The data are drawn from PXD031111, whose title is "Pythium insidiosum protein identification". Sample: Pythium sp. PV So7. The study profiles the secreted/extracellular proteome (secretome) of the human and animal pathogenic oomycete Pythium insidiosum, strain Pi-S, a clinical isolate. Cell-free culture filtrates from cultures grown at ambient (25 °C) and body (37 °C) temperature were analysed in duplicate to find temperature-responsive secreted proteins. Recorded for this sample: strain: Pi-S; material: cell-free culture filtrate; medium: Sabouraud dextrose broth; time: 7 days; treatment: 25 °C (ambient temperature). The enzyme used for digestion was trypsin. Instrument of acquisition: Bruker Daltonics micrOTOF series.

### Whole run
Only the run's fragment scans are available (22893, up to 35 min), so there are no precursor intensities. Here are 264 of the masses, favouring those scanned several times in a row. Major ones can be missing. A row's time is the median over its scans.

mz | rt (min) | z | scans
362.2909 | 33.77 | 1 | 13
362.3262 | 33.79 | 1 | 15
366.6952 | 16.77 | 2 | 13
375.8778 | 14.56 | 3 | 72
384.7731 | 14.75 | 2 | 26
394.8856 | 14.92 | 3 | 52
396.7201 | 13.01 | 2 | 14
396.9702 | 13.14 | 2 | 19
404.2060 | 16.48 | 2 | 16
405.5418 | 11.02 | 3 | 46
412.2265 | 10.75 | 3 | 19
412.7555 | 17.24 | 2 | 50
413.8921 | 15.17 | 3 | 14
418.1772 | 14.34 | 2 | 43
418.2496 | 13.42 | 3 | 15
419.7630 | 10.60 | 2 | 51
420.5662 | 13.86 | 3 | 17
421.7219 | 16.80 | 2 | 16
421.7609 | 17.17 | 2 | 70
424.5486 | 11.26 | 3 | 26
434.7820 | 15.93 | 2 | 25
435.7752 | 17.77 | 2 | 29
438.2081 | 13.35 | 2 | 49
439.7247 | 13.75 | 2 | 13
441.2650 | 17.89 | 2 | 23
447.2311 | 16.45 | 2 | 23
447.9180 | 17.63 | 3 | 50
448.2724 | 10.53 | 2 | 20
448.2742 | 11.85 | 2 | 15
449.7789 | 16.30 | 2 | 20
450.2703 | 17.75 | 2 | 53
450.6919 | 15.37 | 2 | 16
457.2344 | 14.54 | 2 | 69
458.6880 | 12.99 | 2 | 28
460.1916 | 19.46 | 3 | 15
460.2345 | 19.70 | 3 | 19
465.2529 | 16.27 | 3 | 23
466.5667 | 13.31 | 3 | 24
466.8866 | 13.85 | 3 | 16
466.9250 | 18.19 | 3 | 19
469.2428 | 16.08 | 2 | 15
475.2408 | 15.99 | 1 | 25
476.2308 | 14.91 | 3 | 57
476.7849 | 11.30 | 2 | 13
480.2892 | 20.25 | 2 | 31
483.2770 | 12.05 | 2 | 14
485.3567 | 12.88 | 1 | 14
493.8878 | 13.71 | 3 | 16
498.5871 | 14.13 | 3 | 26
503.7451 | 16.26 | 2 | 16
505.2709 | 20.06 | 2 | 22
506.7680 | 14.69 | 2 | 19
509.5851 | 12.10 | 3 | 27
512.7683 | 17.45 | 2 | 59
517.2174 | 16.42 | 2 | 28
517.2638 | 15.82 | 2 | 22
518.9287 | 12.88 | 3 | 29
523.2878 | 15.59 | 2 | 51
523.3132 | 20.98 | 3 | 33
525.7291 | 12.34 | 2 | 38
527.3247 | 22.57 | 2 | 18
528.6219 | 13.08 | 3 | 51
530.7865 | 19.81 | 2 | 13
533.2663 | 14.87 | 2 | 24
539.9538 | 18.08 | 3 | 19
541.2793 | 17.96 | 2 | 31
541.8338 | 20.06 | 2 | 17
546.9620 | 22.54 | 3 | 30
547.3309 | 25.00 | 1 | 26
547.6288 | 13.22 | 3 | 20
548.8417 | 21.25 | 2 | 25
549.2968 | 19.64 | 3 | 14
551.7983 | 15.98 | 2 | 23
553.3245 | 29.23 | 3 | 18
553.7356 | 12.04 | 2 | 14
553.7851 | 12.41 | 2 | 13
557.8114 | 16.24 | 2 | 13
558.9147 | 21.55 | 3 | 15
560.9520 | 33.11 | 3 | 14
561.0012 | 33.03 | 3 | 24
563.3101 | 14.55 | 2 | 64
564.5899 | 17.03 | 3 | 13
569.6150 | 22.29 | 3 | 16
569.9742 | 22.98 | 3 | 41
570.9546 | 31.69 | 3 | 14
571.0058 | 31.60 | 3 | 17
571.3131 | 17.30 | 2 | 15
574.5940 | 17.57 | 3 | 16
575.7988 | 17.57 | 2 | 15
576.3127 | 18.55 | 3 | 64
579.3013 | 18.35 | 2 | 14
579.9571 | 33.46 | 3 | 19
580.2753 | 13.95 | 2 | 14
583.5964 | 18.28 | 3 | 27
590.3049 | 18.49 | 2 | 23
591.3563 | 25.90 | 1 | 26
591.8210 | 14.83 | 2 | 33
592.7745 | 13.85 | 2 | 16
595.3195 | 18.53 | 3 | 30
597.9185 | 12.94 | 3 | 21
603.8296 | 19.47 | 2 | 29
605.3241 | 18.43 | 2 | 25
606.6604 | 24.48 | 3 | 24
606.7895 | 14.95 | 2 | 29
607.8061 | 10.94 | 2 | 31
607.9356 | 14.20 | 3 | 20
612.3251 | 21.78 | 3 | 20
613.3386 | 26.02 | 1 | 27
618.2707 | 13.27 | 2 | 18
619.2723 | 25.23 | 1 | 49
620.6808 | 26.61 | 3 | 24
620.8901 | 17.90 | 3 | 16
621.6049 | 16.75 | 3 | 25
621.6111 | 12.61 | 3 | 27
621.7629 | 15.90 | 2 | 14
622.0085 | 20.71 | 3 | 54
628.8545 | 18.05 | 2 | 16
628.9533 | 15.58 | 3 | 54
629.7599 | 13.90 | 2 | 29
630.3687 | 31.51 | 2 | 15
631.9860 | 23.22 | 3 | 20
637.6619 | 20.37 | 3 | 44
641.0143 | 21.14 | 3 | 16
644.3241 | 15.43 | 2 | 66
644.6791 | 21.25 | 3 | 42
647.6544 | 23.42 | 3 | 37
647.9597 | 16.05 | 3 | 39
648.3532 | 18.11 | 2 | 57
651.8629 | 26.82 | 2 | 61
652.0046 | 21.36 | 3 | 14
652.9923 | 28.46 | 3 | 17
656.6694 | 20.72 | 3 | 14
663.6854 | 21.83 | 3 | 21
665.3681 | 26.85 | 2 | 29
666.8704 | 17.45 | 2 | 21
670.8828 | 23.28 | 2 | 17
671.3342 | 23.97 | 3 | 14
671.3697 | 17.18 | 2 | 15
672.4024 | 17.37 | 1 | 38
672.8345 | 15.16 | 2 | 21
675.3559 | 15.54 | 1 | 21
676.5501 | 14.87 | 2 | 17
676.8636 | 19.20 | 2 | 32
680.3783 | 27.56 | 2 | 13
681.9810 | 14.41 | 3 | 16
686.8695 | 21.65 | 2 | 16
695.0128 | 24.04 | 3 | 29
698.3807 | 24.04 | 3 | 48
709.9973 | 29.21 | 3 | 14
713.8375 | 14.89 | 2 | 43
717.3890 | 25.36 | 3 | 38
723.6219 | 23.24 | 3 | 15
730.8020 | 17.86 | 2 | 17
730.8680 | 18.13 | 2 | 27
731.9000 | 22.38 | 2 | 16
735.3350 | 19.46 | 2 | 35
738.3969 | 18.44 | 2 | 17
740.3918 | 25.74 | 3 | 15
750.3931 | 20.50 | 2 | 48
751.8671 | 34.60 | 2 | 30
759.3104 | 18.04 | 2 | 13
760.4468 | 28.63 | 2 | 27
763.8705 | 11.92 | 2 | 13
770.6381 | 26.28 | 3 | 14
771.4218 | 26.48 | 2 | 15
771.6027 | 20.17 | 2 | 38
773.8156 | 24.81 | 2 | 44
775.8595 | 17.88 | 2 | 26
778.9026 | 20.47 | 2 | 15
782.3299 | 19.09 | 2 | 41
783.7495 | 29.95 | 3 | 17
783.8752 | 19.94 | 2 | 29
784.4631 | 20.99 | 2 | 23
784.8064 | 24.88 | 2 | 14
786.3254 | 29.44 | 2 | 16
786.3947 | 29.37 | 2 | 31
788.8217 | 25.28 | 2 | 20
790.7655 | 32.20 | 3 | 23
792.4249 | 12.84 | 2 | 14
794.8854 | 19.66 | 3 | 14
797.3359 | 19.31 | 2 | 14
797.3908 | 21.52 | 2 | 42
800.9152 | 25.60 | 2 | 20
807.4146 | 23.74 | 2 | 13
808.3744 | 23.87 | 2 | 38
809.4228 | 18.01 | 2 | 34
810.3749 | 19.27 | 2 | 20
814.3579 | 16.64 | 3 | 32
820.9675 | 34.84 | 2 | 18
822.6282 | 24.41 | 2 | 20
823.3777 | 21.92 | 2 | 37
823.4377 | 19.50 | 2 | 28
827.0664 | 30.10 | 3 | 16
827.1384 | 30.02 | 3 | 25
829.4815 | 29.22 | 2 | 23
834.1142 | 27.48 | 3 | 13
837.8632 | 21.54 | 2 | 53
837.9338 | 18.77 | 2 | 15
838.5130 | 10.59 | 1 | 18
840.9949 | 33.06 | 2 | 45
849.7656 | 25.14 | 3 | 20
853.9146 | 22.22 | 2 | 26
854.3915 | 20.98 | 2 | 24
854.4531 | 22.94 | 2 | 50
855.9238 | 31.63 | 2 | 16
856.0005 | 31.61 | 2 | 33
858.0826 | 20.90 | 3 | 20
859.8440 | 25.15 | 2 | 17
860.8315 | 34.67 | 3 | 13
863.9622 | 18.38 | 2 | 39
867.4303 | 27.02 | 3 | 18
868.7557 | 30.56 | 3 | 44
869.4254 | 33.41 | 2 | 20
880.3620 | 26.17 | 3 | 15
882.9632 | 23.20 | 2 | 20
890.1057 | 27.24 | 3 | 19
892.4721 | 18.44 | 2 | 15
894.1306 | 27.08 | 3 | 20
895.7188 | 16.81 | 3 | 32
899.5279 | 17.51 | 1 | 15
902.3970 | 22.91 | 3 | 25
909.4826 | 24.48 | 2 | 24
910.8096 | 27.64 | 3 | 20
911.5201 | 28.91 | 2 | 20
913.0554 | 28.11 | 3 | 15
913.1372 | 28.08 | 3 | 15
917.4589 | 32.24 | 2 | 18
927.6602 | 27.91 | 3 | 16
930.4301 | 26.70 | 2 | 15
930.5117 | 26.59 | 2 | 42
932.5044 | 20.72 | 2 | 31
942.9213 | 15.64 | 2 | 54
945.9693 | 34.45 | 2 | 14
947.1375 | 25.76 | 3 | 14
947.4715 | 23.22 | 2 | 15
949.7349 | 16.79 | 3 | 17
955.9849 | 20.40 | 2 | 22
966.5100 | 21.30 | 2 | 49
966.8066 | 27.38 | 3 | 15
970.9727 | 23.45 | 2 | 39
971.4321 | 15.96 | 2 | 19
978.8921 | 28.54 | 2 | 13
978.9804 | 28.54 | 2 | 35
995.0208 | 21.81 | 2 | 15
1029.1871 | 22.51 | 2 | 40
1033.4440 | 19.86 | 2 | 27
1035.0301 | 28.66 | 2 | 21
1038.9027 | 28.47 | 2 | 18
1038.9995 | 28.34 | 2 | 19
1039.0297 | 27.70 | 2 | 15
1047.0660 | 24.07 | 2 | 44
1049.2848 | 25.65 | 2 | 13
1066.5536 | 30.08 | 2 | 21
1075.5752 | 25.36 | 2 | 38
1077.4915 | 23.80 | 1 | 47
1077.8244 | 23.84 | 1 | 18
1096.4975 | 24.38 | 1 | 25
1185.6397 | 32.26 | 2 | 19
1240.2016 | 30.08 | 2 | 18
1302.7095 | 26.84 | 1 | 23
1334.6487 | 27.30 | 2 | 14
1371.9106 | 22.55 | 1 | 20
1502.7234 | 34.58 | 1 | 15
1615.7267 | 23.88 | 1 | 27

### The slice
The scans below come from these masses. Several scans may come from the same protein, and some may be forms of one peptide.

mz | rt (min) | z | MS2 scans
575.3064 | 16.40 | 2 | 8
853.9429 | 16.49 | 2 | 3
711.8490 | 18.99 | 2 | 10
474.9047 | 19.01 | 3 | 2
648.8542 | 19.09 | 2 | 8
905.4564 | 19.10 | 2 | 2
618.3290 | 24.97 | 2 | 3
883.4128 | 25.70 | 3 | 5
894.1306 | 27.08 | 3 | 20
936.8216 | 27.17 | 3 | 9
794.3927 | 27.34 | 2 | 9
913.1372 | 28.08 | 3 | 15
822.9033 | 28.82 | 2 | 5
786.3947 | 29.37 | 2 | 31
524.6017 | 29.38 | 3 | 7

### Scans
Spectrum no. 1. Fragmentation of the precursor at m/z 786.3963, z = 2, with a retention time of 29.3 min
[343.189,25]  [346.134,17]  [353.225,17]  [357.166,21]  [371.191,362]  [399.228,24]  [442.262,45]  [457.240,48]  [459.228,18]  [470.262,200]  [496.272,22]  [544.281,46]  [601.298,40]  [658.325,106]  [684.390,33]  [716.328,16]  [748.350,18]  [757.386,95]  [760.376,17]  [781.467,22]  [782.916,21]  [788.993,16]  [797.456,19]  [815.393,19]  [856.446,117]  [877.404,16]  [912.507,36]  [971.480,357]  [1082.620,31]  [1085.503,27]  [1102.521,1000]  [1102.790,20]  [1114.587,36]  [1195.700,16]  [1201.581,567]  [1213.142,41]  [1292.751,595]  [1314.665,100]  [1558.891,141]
Peak assignments:
y3 +FYK: 457.240
y4 +S: 544.281
y5 +N: 658.325
y6 +V: 757.386
y7 +V: 856.446
y8 +D: 971.480
y9 +M: 1102.521
y10 +V: 1201.581
y11 +L: 1314.665
b4: 371.191
b5 +V: 470.262
b6 +M: 601.298
b7 +D: 716.328
b8 +V: 815.393
y9-NH3: 1085.503
a5: 442.262
internal LVMD: 459.228
Candidate sequences:
1. DAALVMDVVNSFYK - 99%

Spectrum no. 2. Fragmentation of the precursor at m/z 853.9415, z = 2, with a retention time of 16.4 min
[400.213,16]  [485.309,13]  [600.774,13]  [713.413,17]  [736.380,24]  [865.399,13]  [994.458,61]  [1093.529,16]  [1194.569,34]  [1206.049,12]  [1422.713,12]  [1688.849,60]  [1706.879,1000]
Peak assignments:
y7: 736.380
y8 +E: 865.399
y9 +E: 994.458
y10 +V: 1093.529
y11 +T: 1194.569
y13 +DL: 1422.713
b4: 400.213
b7 +LTV: 713.413
Candidate sequences:
1. VGKDLTVEEGYAAAQR - 90%

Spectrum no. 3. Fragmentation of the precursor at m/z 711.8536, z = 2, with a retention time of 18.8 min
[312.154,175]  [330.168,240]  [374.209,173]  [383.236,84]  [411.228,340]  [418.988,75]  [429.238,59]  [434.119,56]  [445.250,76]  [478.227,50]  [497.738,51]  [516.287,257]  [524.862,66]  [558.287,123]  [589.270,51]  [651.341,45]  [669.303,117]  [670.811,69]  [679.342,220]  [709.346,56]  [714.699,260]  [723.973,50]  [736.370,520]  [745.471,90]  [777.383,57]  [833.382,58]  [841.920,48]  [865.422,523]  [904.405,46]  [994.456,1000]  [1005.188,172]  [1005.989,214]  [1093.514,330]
Against scan 2, the neutral mass is about 284.18 Da lighter. The peaks in common include scan 2's y7, y9 and y10. Moved by the same mass: that scan's b7 to 429.238 (b4 here).
Peak assignments:
y3 +AQR: 374.209
y4 +A: 445.250
y5 +A: 516.287
y6 +Y: 679.342
y7 +G: 736.370
y8 +E: 865.422
y9 +E: 994.456
y9²⁺: 497.738
y10 +V: 1093.514
b3 +DLT: 330.168
b4 +V: 429.238
b5 +E: 558.287
y11-NH3²⁺: 589.270
b3-H2O: 312.154
b4-H2O: 411.228
b6-H2O: 669.303
Candidate sequences:
1. DLTVEEGYAAAQR - 99%

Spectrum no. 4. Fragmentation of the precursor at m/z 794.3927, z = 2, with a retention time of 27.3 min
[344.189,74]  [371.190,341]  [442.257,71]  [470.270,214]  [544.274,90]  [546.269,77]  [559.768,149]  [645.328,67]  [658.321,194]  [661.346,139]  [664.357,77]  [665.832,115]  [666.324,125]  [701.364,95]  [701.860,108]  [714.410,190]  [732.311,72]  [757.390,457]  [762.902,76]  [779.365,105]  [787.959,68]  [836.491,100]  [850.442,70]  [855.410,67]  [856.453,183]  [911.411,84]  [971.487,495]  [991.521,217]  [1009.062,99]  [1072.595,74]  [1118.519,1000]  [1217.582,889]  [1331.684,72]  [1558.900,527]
Compared with scan 1, the neutral mass is about 15.99 Da heavier. The peaks in common include that scan's b4, y4, y5, y6, y7 and y8. Shifted by that mass: scan 1's b7 to 732.311, y9 to 1118.519, y10 to 1217.582.
Peak assignments:
y4: 544.274
y5 +N: 658.321
y6 +V: 757.390
y7 +V: 856.453
y8 +D: 971.487
y9 +M(ox): 1118.519
y9²⁺: 559.768
y10 +V: 1217.582
y11²⁺ +L: 665.832
y12²⁺ +A: 701.364
b4: 371.190
b7 +VM(ox)D: 732.311
y12²⁺ iso1: 701.860
Candidate sequences:
1. DAALVM(ox)DVVNSFYK - 99%

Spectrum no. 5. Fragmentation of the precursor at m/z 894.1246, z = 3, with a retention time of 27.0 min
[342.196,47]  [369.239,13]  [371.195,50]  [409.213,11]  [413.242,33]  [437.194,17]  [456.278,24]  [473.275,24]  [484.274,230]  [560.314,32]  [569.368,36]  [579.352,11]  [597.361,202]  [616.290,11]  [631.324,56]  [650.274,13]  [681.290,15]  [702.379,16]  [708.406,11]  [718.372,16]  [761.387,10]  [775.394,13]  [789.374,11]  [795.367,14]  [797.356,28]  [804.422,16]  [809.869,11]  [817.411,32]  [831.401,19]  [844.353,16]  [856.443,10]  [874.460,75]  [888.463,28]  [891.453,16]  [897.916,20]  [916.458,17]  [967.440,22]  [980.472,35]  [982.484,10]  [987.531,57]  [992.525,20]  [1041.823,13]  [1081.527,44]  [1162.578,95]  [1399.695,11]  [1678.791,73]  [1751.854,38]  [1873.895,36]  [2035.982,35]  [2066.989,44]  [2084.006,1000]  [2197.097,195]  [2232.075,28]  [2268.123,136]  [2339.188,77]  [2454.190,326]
Peak assignments:
y6: 650.274
y7 +F: 797.356
y9 +GL: 967.440
y15²⁺: 809.869
y18 +GVV: 1873.895
y20 +PL: 2084.006
y21 +I: 2197.097
y22 +A: 2268.123
y23 +A: 2339.188
y24 +D: 2454.190
b3 +LLD: 342.196
b4 +A: 413.242
b5 +A: 484.274
b6 +I: 597.361
y20-NH3: 2066.989
b6-H2O: 579.352
a6: 569.368
prec-NH3³⁺: 888.463
internal LDAA: 371.195
Candidate sequences:
1. LLDAAIPLGVVHGDLNDGLFSASDDR - 90%

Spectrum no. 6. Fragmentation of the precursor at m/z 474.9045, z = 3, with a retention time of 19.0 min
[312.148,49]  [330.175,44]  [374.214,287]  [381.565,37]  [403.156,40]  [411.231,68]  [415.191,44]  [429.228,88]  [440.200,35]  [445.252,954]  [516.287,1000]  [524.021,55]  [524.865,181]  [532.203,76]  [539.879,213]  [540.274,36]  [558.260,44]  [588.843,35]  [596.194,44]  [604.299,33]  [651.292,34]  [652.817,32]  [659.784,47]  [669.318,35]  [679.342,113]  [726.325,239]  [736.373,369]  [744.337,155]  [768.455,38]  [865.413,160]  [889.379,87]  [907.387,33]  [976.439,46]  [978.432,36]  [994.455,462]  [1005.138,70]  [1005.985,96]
The same neutral mass as scan 3, at another charge and at about the same time. The peaks in common include scan 3's b4, y3, y4, y5, y6, y7, y8 and y9.
Peak assignments:
y3 +AQR: 374.214
y4 +A: 445.252
y5 +A: 516.287
y6 +Y: 679.342
y7 +G: 736.373
y8 +E: 865.413
y9 +E: 994.455
b4: 429.228
b7 +EEG: 744.337
b8 +Y: 907.387
b9 +A: 978.432
y9-H2O: 976.439
b4-H2O: 411.231
b5-H2O: 540.274
b6-H2O: 669.318
b7-H2O: 726.325
b8-H2O: 889.379
Candidate sequences:
1. DLTVEEGYAAAQR - 99%

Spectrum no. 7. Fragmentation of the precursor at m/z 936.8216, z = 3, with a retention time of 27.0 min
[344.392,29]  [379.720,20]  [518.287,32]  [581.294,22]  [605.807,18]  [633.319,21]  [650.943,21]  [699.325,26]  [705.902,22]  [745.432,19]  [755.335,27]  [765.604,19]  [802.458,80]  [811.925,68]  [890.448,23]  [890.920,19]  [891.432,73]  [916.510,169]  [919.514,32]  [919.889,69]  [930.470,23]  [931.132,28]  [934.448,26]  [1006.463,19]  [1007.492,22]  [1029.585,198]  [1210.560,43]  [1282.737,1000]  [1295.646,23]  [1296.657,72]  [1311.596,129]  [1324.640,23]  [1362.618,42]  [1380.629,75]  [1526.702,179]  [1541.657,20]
Peak assignments: no ion series assigned
Candidate sequences: unassigned

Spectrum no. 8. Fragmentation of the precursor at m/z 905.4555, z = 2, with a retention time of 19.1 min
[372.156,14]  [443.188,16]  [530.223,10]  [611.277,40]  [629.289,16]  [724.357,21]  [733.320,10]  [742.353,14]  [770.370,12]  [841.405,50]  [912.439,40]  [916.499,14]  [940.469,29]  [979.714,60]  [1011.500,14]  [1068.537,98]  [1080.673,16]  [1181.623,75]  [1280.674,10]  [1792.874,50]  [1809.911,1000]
Peak assignments:
y6: 770.370
y7 +A: 841.405
y8 +V: 940.469
y9 +A: 1011.500
y10 +G: 1068.537
y11 +L: 1181.623
y12 +V: 1280.674
b3 +NQE: 372.156
b4 +A: 443.188
b5 +S: 530.223
b6 +V: 629.289
b6-H2O: 611.277
b7-H2O: 724.357
Candidate sequences:
1. NQEASVLGAVAC(cam)AQHVR - 99%

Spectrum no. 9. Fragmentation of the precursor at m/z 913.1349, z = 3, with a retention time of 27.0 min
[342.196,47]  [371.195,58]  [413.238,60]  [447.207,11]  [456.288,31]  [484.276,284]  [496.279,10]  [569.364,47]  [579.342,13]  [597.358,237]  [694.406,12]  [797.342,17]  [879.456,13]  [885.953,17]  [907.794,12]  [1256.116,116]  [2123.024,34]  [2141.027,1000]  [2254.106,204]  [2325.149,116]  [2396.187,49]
Peak assignments:
y7: 797.342
y20: 2141.027
y21 +I: 2254.106
y22 +A: 2325.149
y23 +A: 2396.187
y24²⁺ +D: 1256.116
b3 +LLD: 342.196
b4 +A: 413.238
b5 +A: 484.276
b6 +I: 597.358
b7 +P: 694.406
y8-NH3²⁺: 447.207
y20-H2O: 2123.024
b6-H2O: 579.342
a6: 569.364
Candidate sequences:
1. LLDAAIPLGVVH(cam)GDLNDGLFSASDDR - 30%

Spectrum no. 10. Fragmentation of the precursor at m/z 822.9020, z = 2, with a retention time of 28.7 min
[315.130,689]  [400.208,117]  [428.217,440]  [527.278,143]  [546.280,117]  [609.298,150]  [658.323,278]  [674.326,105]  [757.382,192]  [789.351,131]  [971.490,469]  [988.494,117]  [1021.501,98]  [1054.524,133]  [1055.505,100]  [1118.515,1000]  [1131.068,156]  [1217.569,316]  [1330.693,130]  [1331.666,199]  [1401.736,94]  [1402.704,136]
Compared with scan 4, the neutral mass is about 57.02 Da heavier. Shared peaks include that scan's y5, y6, y8, y9 and y10. Moved by the same mass: that scan's b4 to 428.217.
Peak assignments:
y5: 658.323
y6 +V: 757.382
y8 +DV: 971.490
y9 +M(ox): 1118.515
y10 +V: 1217.569
y10²⁺: 609.298
y11 +L: 1330.693
b3 +(cam)-DAA: 315.130
b4 +L: 428.217
b5 +V: 527.278
b6 +M(ox): 674.326
b7 +D: 789.351
y9-CH4SO: 1054.524
Candidate sequences:
1. (cam)-DAALVM(ox)DVVNSFYK - 75%

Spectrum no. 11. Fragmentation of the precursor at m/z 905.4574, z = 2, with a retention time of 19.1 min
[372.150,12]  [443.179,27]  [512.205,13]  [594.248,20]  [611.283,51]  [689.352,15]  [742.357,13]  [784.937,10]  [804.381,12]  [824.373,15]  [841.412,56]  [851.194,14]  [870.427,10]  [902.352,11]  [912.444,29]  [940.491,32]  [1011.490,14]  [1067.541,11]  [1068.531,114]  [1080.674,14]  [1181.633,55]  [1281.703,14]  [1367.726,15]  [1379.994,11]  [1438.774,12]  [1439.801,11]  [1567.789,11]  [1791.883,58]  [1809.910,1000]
The same precursor as scan 8 and at about the same time. The peaks in common include scan 8's b3, y7, y10 and y11.
Peak assignments:
y7: 841.412
y8 +V: 940.491
y10 +GA: 1068.531
y11 +L: 1181.633
y13 +SV: 1367.726
y14 +A: 1438.774
y15 +E: 1567.789
b3 +NQE: 372.150
b9: 870.427
y7-NH3: 824.373
b5-H2O: 512.205
b6-H2O: 611.283
prec: 1809.910
Candidate sequences:
1. NQEASVLGAVAC(cam)AQHVR - 90%

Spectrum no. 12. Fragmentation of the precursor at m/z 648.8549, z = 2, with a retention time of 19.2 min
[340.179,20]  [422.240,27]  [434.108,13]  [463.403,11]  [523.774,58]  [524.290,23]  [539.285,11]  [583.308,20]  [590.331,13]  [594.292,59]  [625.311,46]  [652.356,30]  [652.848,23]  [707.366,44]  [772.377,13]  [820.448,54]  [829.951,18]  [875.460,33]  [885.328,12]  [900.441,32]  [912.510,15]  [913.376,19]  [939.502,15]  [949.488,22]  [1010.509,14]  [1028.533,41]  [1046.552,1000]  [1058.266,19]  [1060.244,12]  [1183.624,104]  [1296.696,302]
Peak assignments:
y3 +FQK: 422.240
y5 +GD: 594.292
y6 +L: 707.366
y7 +I: 820.448
y8 +E: 949.488
y9 +P: 1046.552
y9²⁺: 523.774
y10 +H: 1183.624
b5: 590.331
b8 +LGD: 875.460
y9-H2O: 1028.533
y10-H2O²⁺: 583.308
prec: 1296.696
Candidate sequences:
1. LHPEILGDFQK - 99%

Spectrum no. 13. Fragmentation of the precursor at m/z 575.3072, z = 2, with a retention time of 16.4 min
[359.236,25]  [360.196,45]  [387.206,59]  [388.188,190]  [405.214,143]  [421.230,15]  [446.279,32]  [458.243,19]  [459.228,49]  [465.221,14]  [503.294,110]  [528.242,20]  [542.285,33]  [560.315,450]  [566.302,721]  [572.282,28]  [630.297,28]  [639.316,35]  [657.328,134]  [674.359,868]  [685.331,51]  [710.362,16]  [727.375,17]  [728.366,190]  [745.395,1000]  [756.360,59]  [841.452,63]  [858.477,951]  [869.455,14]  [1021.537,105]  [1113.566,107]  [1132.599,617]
Peak assignments:
y5: 503.294
y6 +G: 560.315
y7 +N: 674.359
y8 +A: 745.395
y9 +L: 858.477
y10 +Y: 1021.537
b3 +QYL: 405.214
y7-NH3: 657.328
y8-NH3: 728.366
y9-NH3: 841.452
y9-NH3²⁺: 421.230
b3-H2O: 387.206
b3-NH3: 388.188
b4-H2O: 458.243
b4-NH3: 459.228
b5-H2O: 572.282
prec-H2O²⁺: 566.302
Candidate sequences:
1. QYLANGGSLAR - 99%

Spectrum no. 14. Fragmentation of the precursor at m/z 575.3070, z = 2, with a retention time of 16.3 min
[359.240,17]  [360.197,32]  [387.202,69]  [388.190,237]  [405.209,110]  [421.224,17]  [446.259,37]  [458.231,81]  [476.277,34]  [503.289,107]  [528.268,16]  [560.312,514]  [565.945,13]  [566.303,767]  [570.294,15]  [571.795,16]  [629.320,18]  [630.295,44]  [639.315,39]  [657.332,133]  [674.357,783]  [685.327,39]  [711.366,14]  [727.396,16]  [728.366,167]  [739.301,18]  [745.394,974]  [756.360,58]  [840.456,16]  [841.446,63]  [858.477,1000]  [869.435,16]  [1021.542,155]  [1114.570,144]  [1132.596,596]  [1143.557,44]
Same precursor as scan 13 and at about the same time. The peaks in common include scan 13's b3, y5, y6, y7, y8, y9 and y10.
Peak assignments:
y3 +LAR: 359.240
y5 +GS: 503.289
y6 +G: 560.312
y7 +N: 674.357
y8 +A: 745.394
y9 +L: 858.477
y10 +Y: 1021.542
b3 +QYL: 405.209
y7-NH3: 657.332
y8-NH3: 728.366
y9-NH3: 841.446
b3-H2O: 387.202
b3-NH3: 388.190
prec-H2O²⁺: 566.303
Candidate sequences:
1. QYLANGGSLAR - 99%

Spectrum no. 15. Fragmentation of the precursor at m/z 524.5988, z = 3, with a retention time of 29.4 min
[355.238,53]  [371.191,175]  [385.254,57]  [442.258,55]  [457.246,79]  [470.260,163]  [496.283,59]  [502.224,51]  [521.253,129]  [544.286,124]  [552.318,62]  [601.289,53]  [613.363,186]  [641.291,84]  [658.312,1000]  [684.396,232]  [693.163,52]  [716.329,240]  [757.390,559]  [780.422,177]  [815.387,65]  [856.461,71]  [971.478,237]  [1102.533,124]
Same neutral mass as scan 1, in a different charge state and at about the same time. Recurring here: that scan's b8, y3, y4, y5, y6, y7, y8 and y9.
Peak assignments:
y3 +FYK: 457.246
y4 +S: 544.286
y5 +N: 658.312
y6 +V: 757.390
y7 +V: 856.461
y8 +D: 971.478
y9 +M: 1102.533
y10²⁺ +V: 601.289
b4: 371.191
b5 +V: 470.260
b7 +MD: 716.329
b8 +V: 815.387
y5-NH3: 641.291
Candidate sequences:
1. DAALVMDVVNSFYK - 99%

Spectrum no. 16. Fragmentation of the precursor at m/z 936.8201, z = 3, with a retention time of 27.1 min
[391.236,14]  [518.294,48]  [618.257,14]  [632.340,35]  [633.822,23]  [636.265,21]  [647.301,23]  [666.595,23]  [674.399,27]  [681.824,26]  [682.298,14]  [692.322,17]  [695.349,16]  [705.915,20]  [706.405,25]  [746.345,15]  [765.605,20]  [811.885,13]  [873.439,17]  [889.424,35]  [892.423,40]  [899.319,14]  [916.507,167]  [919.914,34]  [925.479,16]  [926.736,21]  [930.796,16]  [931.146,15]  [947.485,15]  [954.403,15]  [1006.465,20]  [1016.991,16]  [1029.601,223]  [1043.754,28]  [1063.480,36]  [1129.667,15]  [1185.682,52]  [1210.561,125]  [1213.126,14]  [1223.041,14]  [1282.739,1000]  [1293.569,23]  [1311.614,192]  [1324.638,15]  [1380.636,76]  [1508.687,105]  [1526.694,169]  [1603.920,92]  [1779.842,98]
Peak assignments: no ion series assigned
Candidate sequences: no confident match

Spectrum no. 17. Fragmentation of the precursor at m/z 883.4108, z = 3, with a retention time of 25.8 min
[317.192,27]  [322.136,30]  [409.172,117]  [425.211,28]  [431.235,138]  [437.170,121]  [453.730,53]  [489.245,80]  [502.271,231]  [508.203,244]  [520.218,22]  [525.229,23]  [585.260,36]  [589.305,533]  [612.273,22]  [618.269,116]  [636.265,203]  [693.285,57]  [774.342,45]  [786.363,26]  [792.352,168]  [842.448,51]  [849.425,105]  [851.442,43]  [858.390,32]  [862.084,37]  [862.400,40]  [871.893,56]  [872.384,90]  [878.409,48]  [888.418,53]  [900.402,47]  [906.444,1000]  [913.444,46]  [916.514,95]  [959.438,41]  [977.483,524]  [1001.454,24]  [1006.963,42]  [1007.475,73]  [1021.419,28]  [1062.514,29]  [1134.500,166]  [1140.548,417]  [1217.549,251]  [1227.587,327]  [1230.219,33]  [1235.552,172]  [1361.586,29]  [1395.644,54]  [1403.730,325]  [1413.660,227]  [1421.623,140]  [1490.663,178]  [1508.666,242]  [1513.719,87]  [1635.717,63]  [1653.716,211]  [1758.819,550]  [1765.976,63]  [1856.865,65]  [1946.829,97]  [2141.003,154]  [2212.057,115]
Peak assignments:
y3 +AAR: 317.192
y4 +N: 431.235
y5 +A: 502.271
y6 +S: 589.305
y8 +M(ox)L: 849.425
y8²⁺: 425.211
Candidate sequences:
1. DTGFAQGVN(deam)DLTWSYAAM(ox)LSANAAR at M+1 - 25%
2. DTGFAQGVNDLTWSYAAM(ox)LSANAAR at M+2 - 20%

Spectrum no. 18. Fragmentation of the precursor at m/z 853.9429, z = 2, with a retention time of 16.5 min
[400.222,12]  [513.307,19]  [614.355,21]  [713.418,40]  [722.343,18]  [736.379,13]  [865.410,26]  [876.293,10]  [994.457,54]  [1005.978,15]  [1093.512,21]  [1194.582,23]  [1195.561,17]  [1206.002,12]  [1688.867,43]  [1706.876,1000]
Same precursor as scan 2 and at about the same time. The peaks in common include scan 2's b4, b7, y7, y9 and y11.
Peak assignments:
y7: 736.379
y9 +EE: 994.457
y11 +TV: 1194.582
b4: 400.222
b5 +L: 513.307
b6 +T: 614.355
b7 +V: 713.418
prec: 1706.876
Candidate sequences:
1. VGKDLTVEEGYAAAQR - 90%

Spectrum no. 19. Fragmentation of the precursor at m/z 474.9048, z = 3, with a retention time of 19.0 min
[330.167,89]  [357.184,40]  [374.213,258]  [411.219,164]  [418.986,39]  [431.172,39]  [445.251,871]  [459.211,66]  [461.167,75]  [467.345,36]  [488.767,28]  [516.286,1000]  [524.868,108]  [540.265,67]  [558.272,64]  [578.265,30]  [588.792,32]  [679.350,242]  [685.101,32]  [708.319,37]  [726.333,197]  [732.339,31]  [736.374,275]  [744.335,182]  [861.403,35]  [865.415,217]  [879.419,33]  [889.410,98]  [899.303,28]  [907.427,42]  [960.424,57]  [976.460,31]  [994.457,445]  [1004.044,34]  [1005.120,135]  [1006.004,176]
The same neutral mass as scan 3, at another charge and at about the same time. Shared peaks include that scan's b3, y3, y4, y5, y6, y7, y8 and y9.
Peak assignments:
y3 +AQR: 374.213
y4 +A: 445.251
y5 +A: 516.286
y6 +Y: 679.350
y7 +G: 736.374
y8 +E: 865.415
y9 +E: 994.457
b3 +DLT: 330.167
b5 +VE: 558.272
b7 +EG: 744.335
y3-NH3: 357.184
y9-H2O: 976.460
y11-H2O²⁺: 588.792
b4-H2O: 411.219
b5-H2O: 540.265
b7-H2O: 726.333
b9-H2O: 960.424
internal TVEE: 459.211
Candidate sequences:
1. DLTVEEGYAAAQR - 99%

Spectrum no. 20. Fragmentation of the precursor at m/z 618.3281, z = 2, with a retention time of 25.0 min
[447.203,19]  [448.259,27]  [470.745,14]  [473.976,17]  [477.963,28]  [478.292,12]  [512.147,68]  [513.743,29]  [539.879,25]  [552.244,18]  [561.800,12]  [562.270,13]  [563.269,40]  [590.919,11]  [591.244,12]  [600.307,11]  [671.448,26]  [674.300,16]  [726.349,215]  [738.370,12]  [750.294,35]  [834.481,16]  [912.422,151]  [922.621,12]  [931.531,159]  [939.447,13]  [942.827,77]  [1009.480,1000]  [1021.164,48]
Peak assignments:
y4: 448.259
y6 +YD: 726.349
y7 +W: 912.422
y8 +P: 1009.480
internal PWY: 447.203
internal PWYDGM: 750.294
Candidate sequences:
1. LLPWYDGMLK - 75%

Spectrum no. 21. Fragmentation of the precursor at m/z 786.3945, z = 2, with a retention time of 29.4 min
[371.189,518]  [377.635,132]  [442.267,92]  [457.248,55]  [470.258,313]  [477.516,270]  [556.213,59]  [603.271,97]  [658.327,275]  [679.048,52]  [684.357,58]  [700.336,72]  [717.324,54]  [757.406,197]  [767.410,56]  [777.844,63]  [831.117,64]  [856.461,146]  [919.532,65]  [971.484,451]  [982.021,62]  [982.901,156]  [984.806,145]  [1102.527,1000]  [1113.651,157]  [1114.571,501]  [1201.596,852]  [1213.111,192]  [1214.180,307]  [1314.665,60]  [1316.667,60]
The same neutral mass as scan 15, in a different charge state and at about the same time. Recurring here: that scan's b4, b5, y3, y5, y7, y8 and y9.
Peak assignments:
y3 +FYK: 457.248
y5 +NS: 658.327
y7 +VV: 856.461
y8 +D: 971.484
y9 +M: 1102.527
y10 +V: 1201.596
y11 +L: 1314.665
b4: 371.189
b5 +V: 470.258
y12-H2O²⁺: 684.357
a5: 442.267
Candidate sequences:
1. DAALVMDVVNSFYK - 99%

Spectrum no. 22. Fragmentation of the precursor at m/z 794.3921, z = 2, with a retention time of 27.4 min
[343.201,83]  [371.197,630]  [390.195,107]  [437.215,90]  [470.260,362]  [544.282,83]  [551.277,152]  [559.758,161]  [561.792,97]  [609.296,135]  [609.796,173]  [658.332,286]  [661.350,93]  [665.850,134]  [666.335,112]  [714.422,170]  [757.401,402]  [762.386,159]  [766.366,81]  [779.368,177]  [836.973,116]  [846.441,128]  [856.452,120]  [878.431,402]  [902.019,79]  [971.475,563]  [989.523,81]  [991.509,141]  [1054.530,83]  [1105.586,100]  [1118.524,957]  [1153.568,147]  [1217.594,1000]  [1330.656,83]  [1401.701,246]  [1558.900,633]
Same precursor as scan 4 and at about the same time. The peaks in common include that scan's y4, y5, y6, y7, y8, y9, y9²⁺ and y10.
Peak assignments:
y4: 544.282
y5 +N: 658.332
y6 +V: 757.401
y7 +V: 856.452
y8 +D: 971.475
y9 +M(ox): 1118.524
y9²⁺: 559.758
y10 +V: 1217.594
y10²⁺: 609.296
y11 +L: 1330.656
y11²⁺: 665.850
y12 +A: 1401.701
b4: 371.197
b5 +V: 470.260
y10²⁺ iso1: 609.796
Candidate sequences:
1. DAALVM(ox)DVVNSFYK - 99%

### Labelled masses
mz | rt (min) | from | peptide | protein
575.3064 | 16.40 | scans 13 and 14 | QYLANGGSLAR | glucan 1,4-alpha-glucosidase (A0AAD5Q595)
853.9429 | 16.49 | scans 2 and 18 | VGKDLTVEEGYAAAQR | Endoribonuclease L-PSP/chorismate mutase-like domain-containing protein (A0AAD5QB15)
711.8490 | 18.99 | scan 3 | DLTVEEGYAAAQR | Endoribonuclease L-PSP/chorismate mutase-like domain-containing protein (A0AAD5QB15)
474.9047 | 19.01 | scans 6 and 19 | DLTVEEGYAAAQR | Endoribonuclease L-PSP/chorismate mutase-like domain-containing protein (A0AAD5QB15)
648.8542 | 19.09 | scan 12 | LHPEILGDFQK | fructose-bisphosphate aldolase (A0AAD5M1U4)
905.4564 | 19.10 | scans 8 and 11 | NQEASVLGAVAC(cam)AQHVR | fructose-bisphosphate aldolase (A0AAD5M1U4)
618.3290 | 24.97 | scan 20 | LLPWYDGMLK (uncertain) | fructose-bisphosphate aldolase (A0AAD5M1U4), if the peptide is right
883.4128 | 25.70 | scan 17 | DTGFAQGVN(deam)DLTWSYAAM(ox)LSANAAR at M+1 (only a guess) | glucan 1,4-alpha-glucosidase (A0AAD5Q595), if the peptide is right
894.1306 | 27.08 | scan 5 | LLDAAIPLGVVHGDLNDGLFSASDDR | glucan 1,4-alpha-glucosidase (A0AAD5Q595)
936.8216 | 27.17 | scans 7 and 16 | not assigned | -
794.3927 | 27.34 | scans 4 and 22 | DAALVM(ox)DVVNSFYK | glucan 1,4-alpha-glucosidase (A0AAD5Q595)
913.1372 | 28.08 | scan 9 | LLDAAIPLGVVH(cam)GDLNDGLFSASDDR (only a guess) | glucan 1,4-alpha-glucosidase (A0AAD5Q595), if the peptide is right
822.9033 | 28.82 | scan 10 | (cam)-DAALVM(ox)DVVNSFYK (uncertain) | glucan 1,4-alpha-glucosidase (A0AAD5Q595), if the peptide is right
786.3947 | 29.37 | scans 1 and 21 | DAALVMDVVNSFYK | glucan 1,4-alpha-glucosidase (A0AAD5Q595)
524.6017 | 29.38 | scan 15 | DAALVMDVVNSFYK | glucan 1,4-alpha-glucosidase (A0AAD5Q595)

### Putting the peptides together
- Scans 1, 4, 5, 13, 14, 15, 21 and 22: 3 peptides of glucan 1,4-alpha-glucosidase (P43SY_005952, A0AAD5Q595, Pythium insidiosum). These scans cover residues 222-235, 301-311 and 430-455 of its 639 residues. Scans 9, 10 and 17 may belong here too.
- Scans 2, 3, 6, 18 and 19: 2 peptides of Endoribonuclease L-PSP/chorismate mutase-like domain-containing protein (P43SY_007886, A0AAD5QB15, Pythium insidiosum). These scans cover residues 54-69 of its 162 residues.
- Scans 8, 11 and 12: 2 peptides of fructose-bisphosphate aldolase (P43SY_000986, A0AAD5M1U4, Pythium insidiosum). These scans cover residues 77-93 and 235-245 of its 821 residues. Scan 20 may belong here too.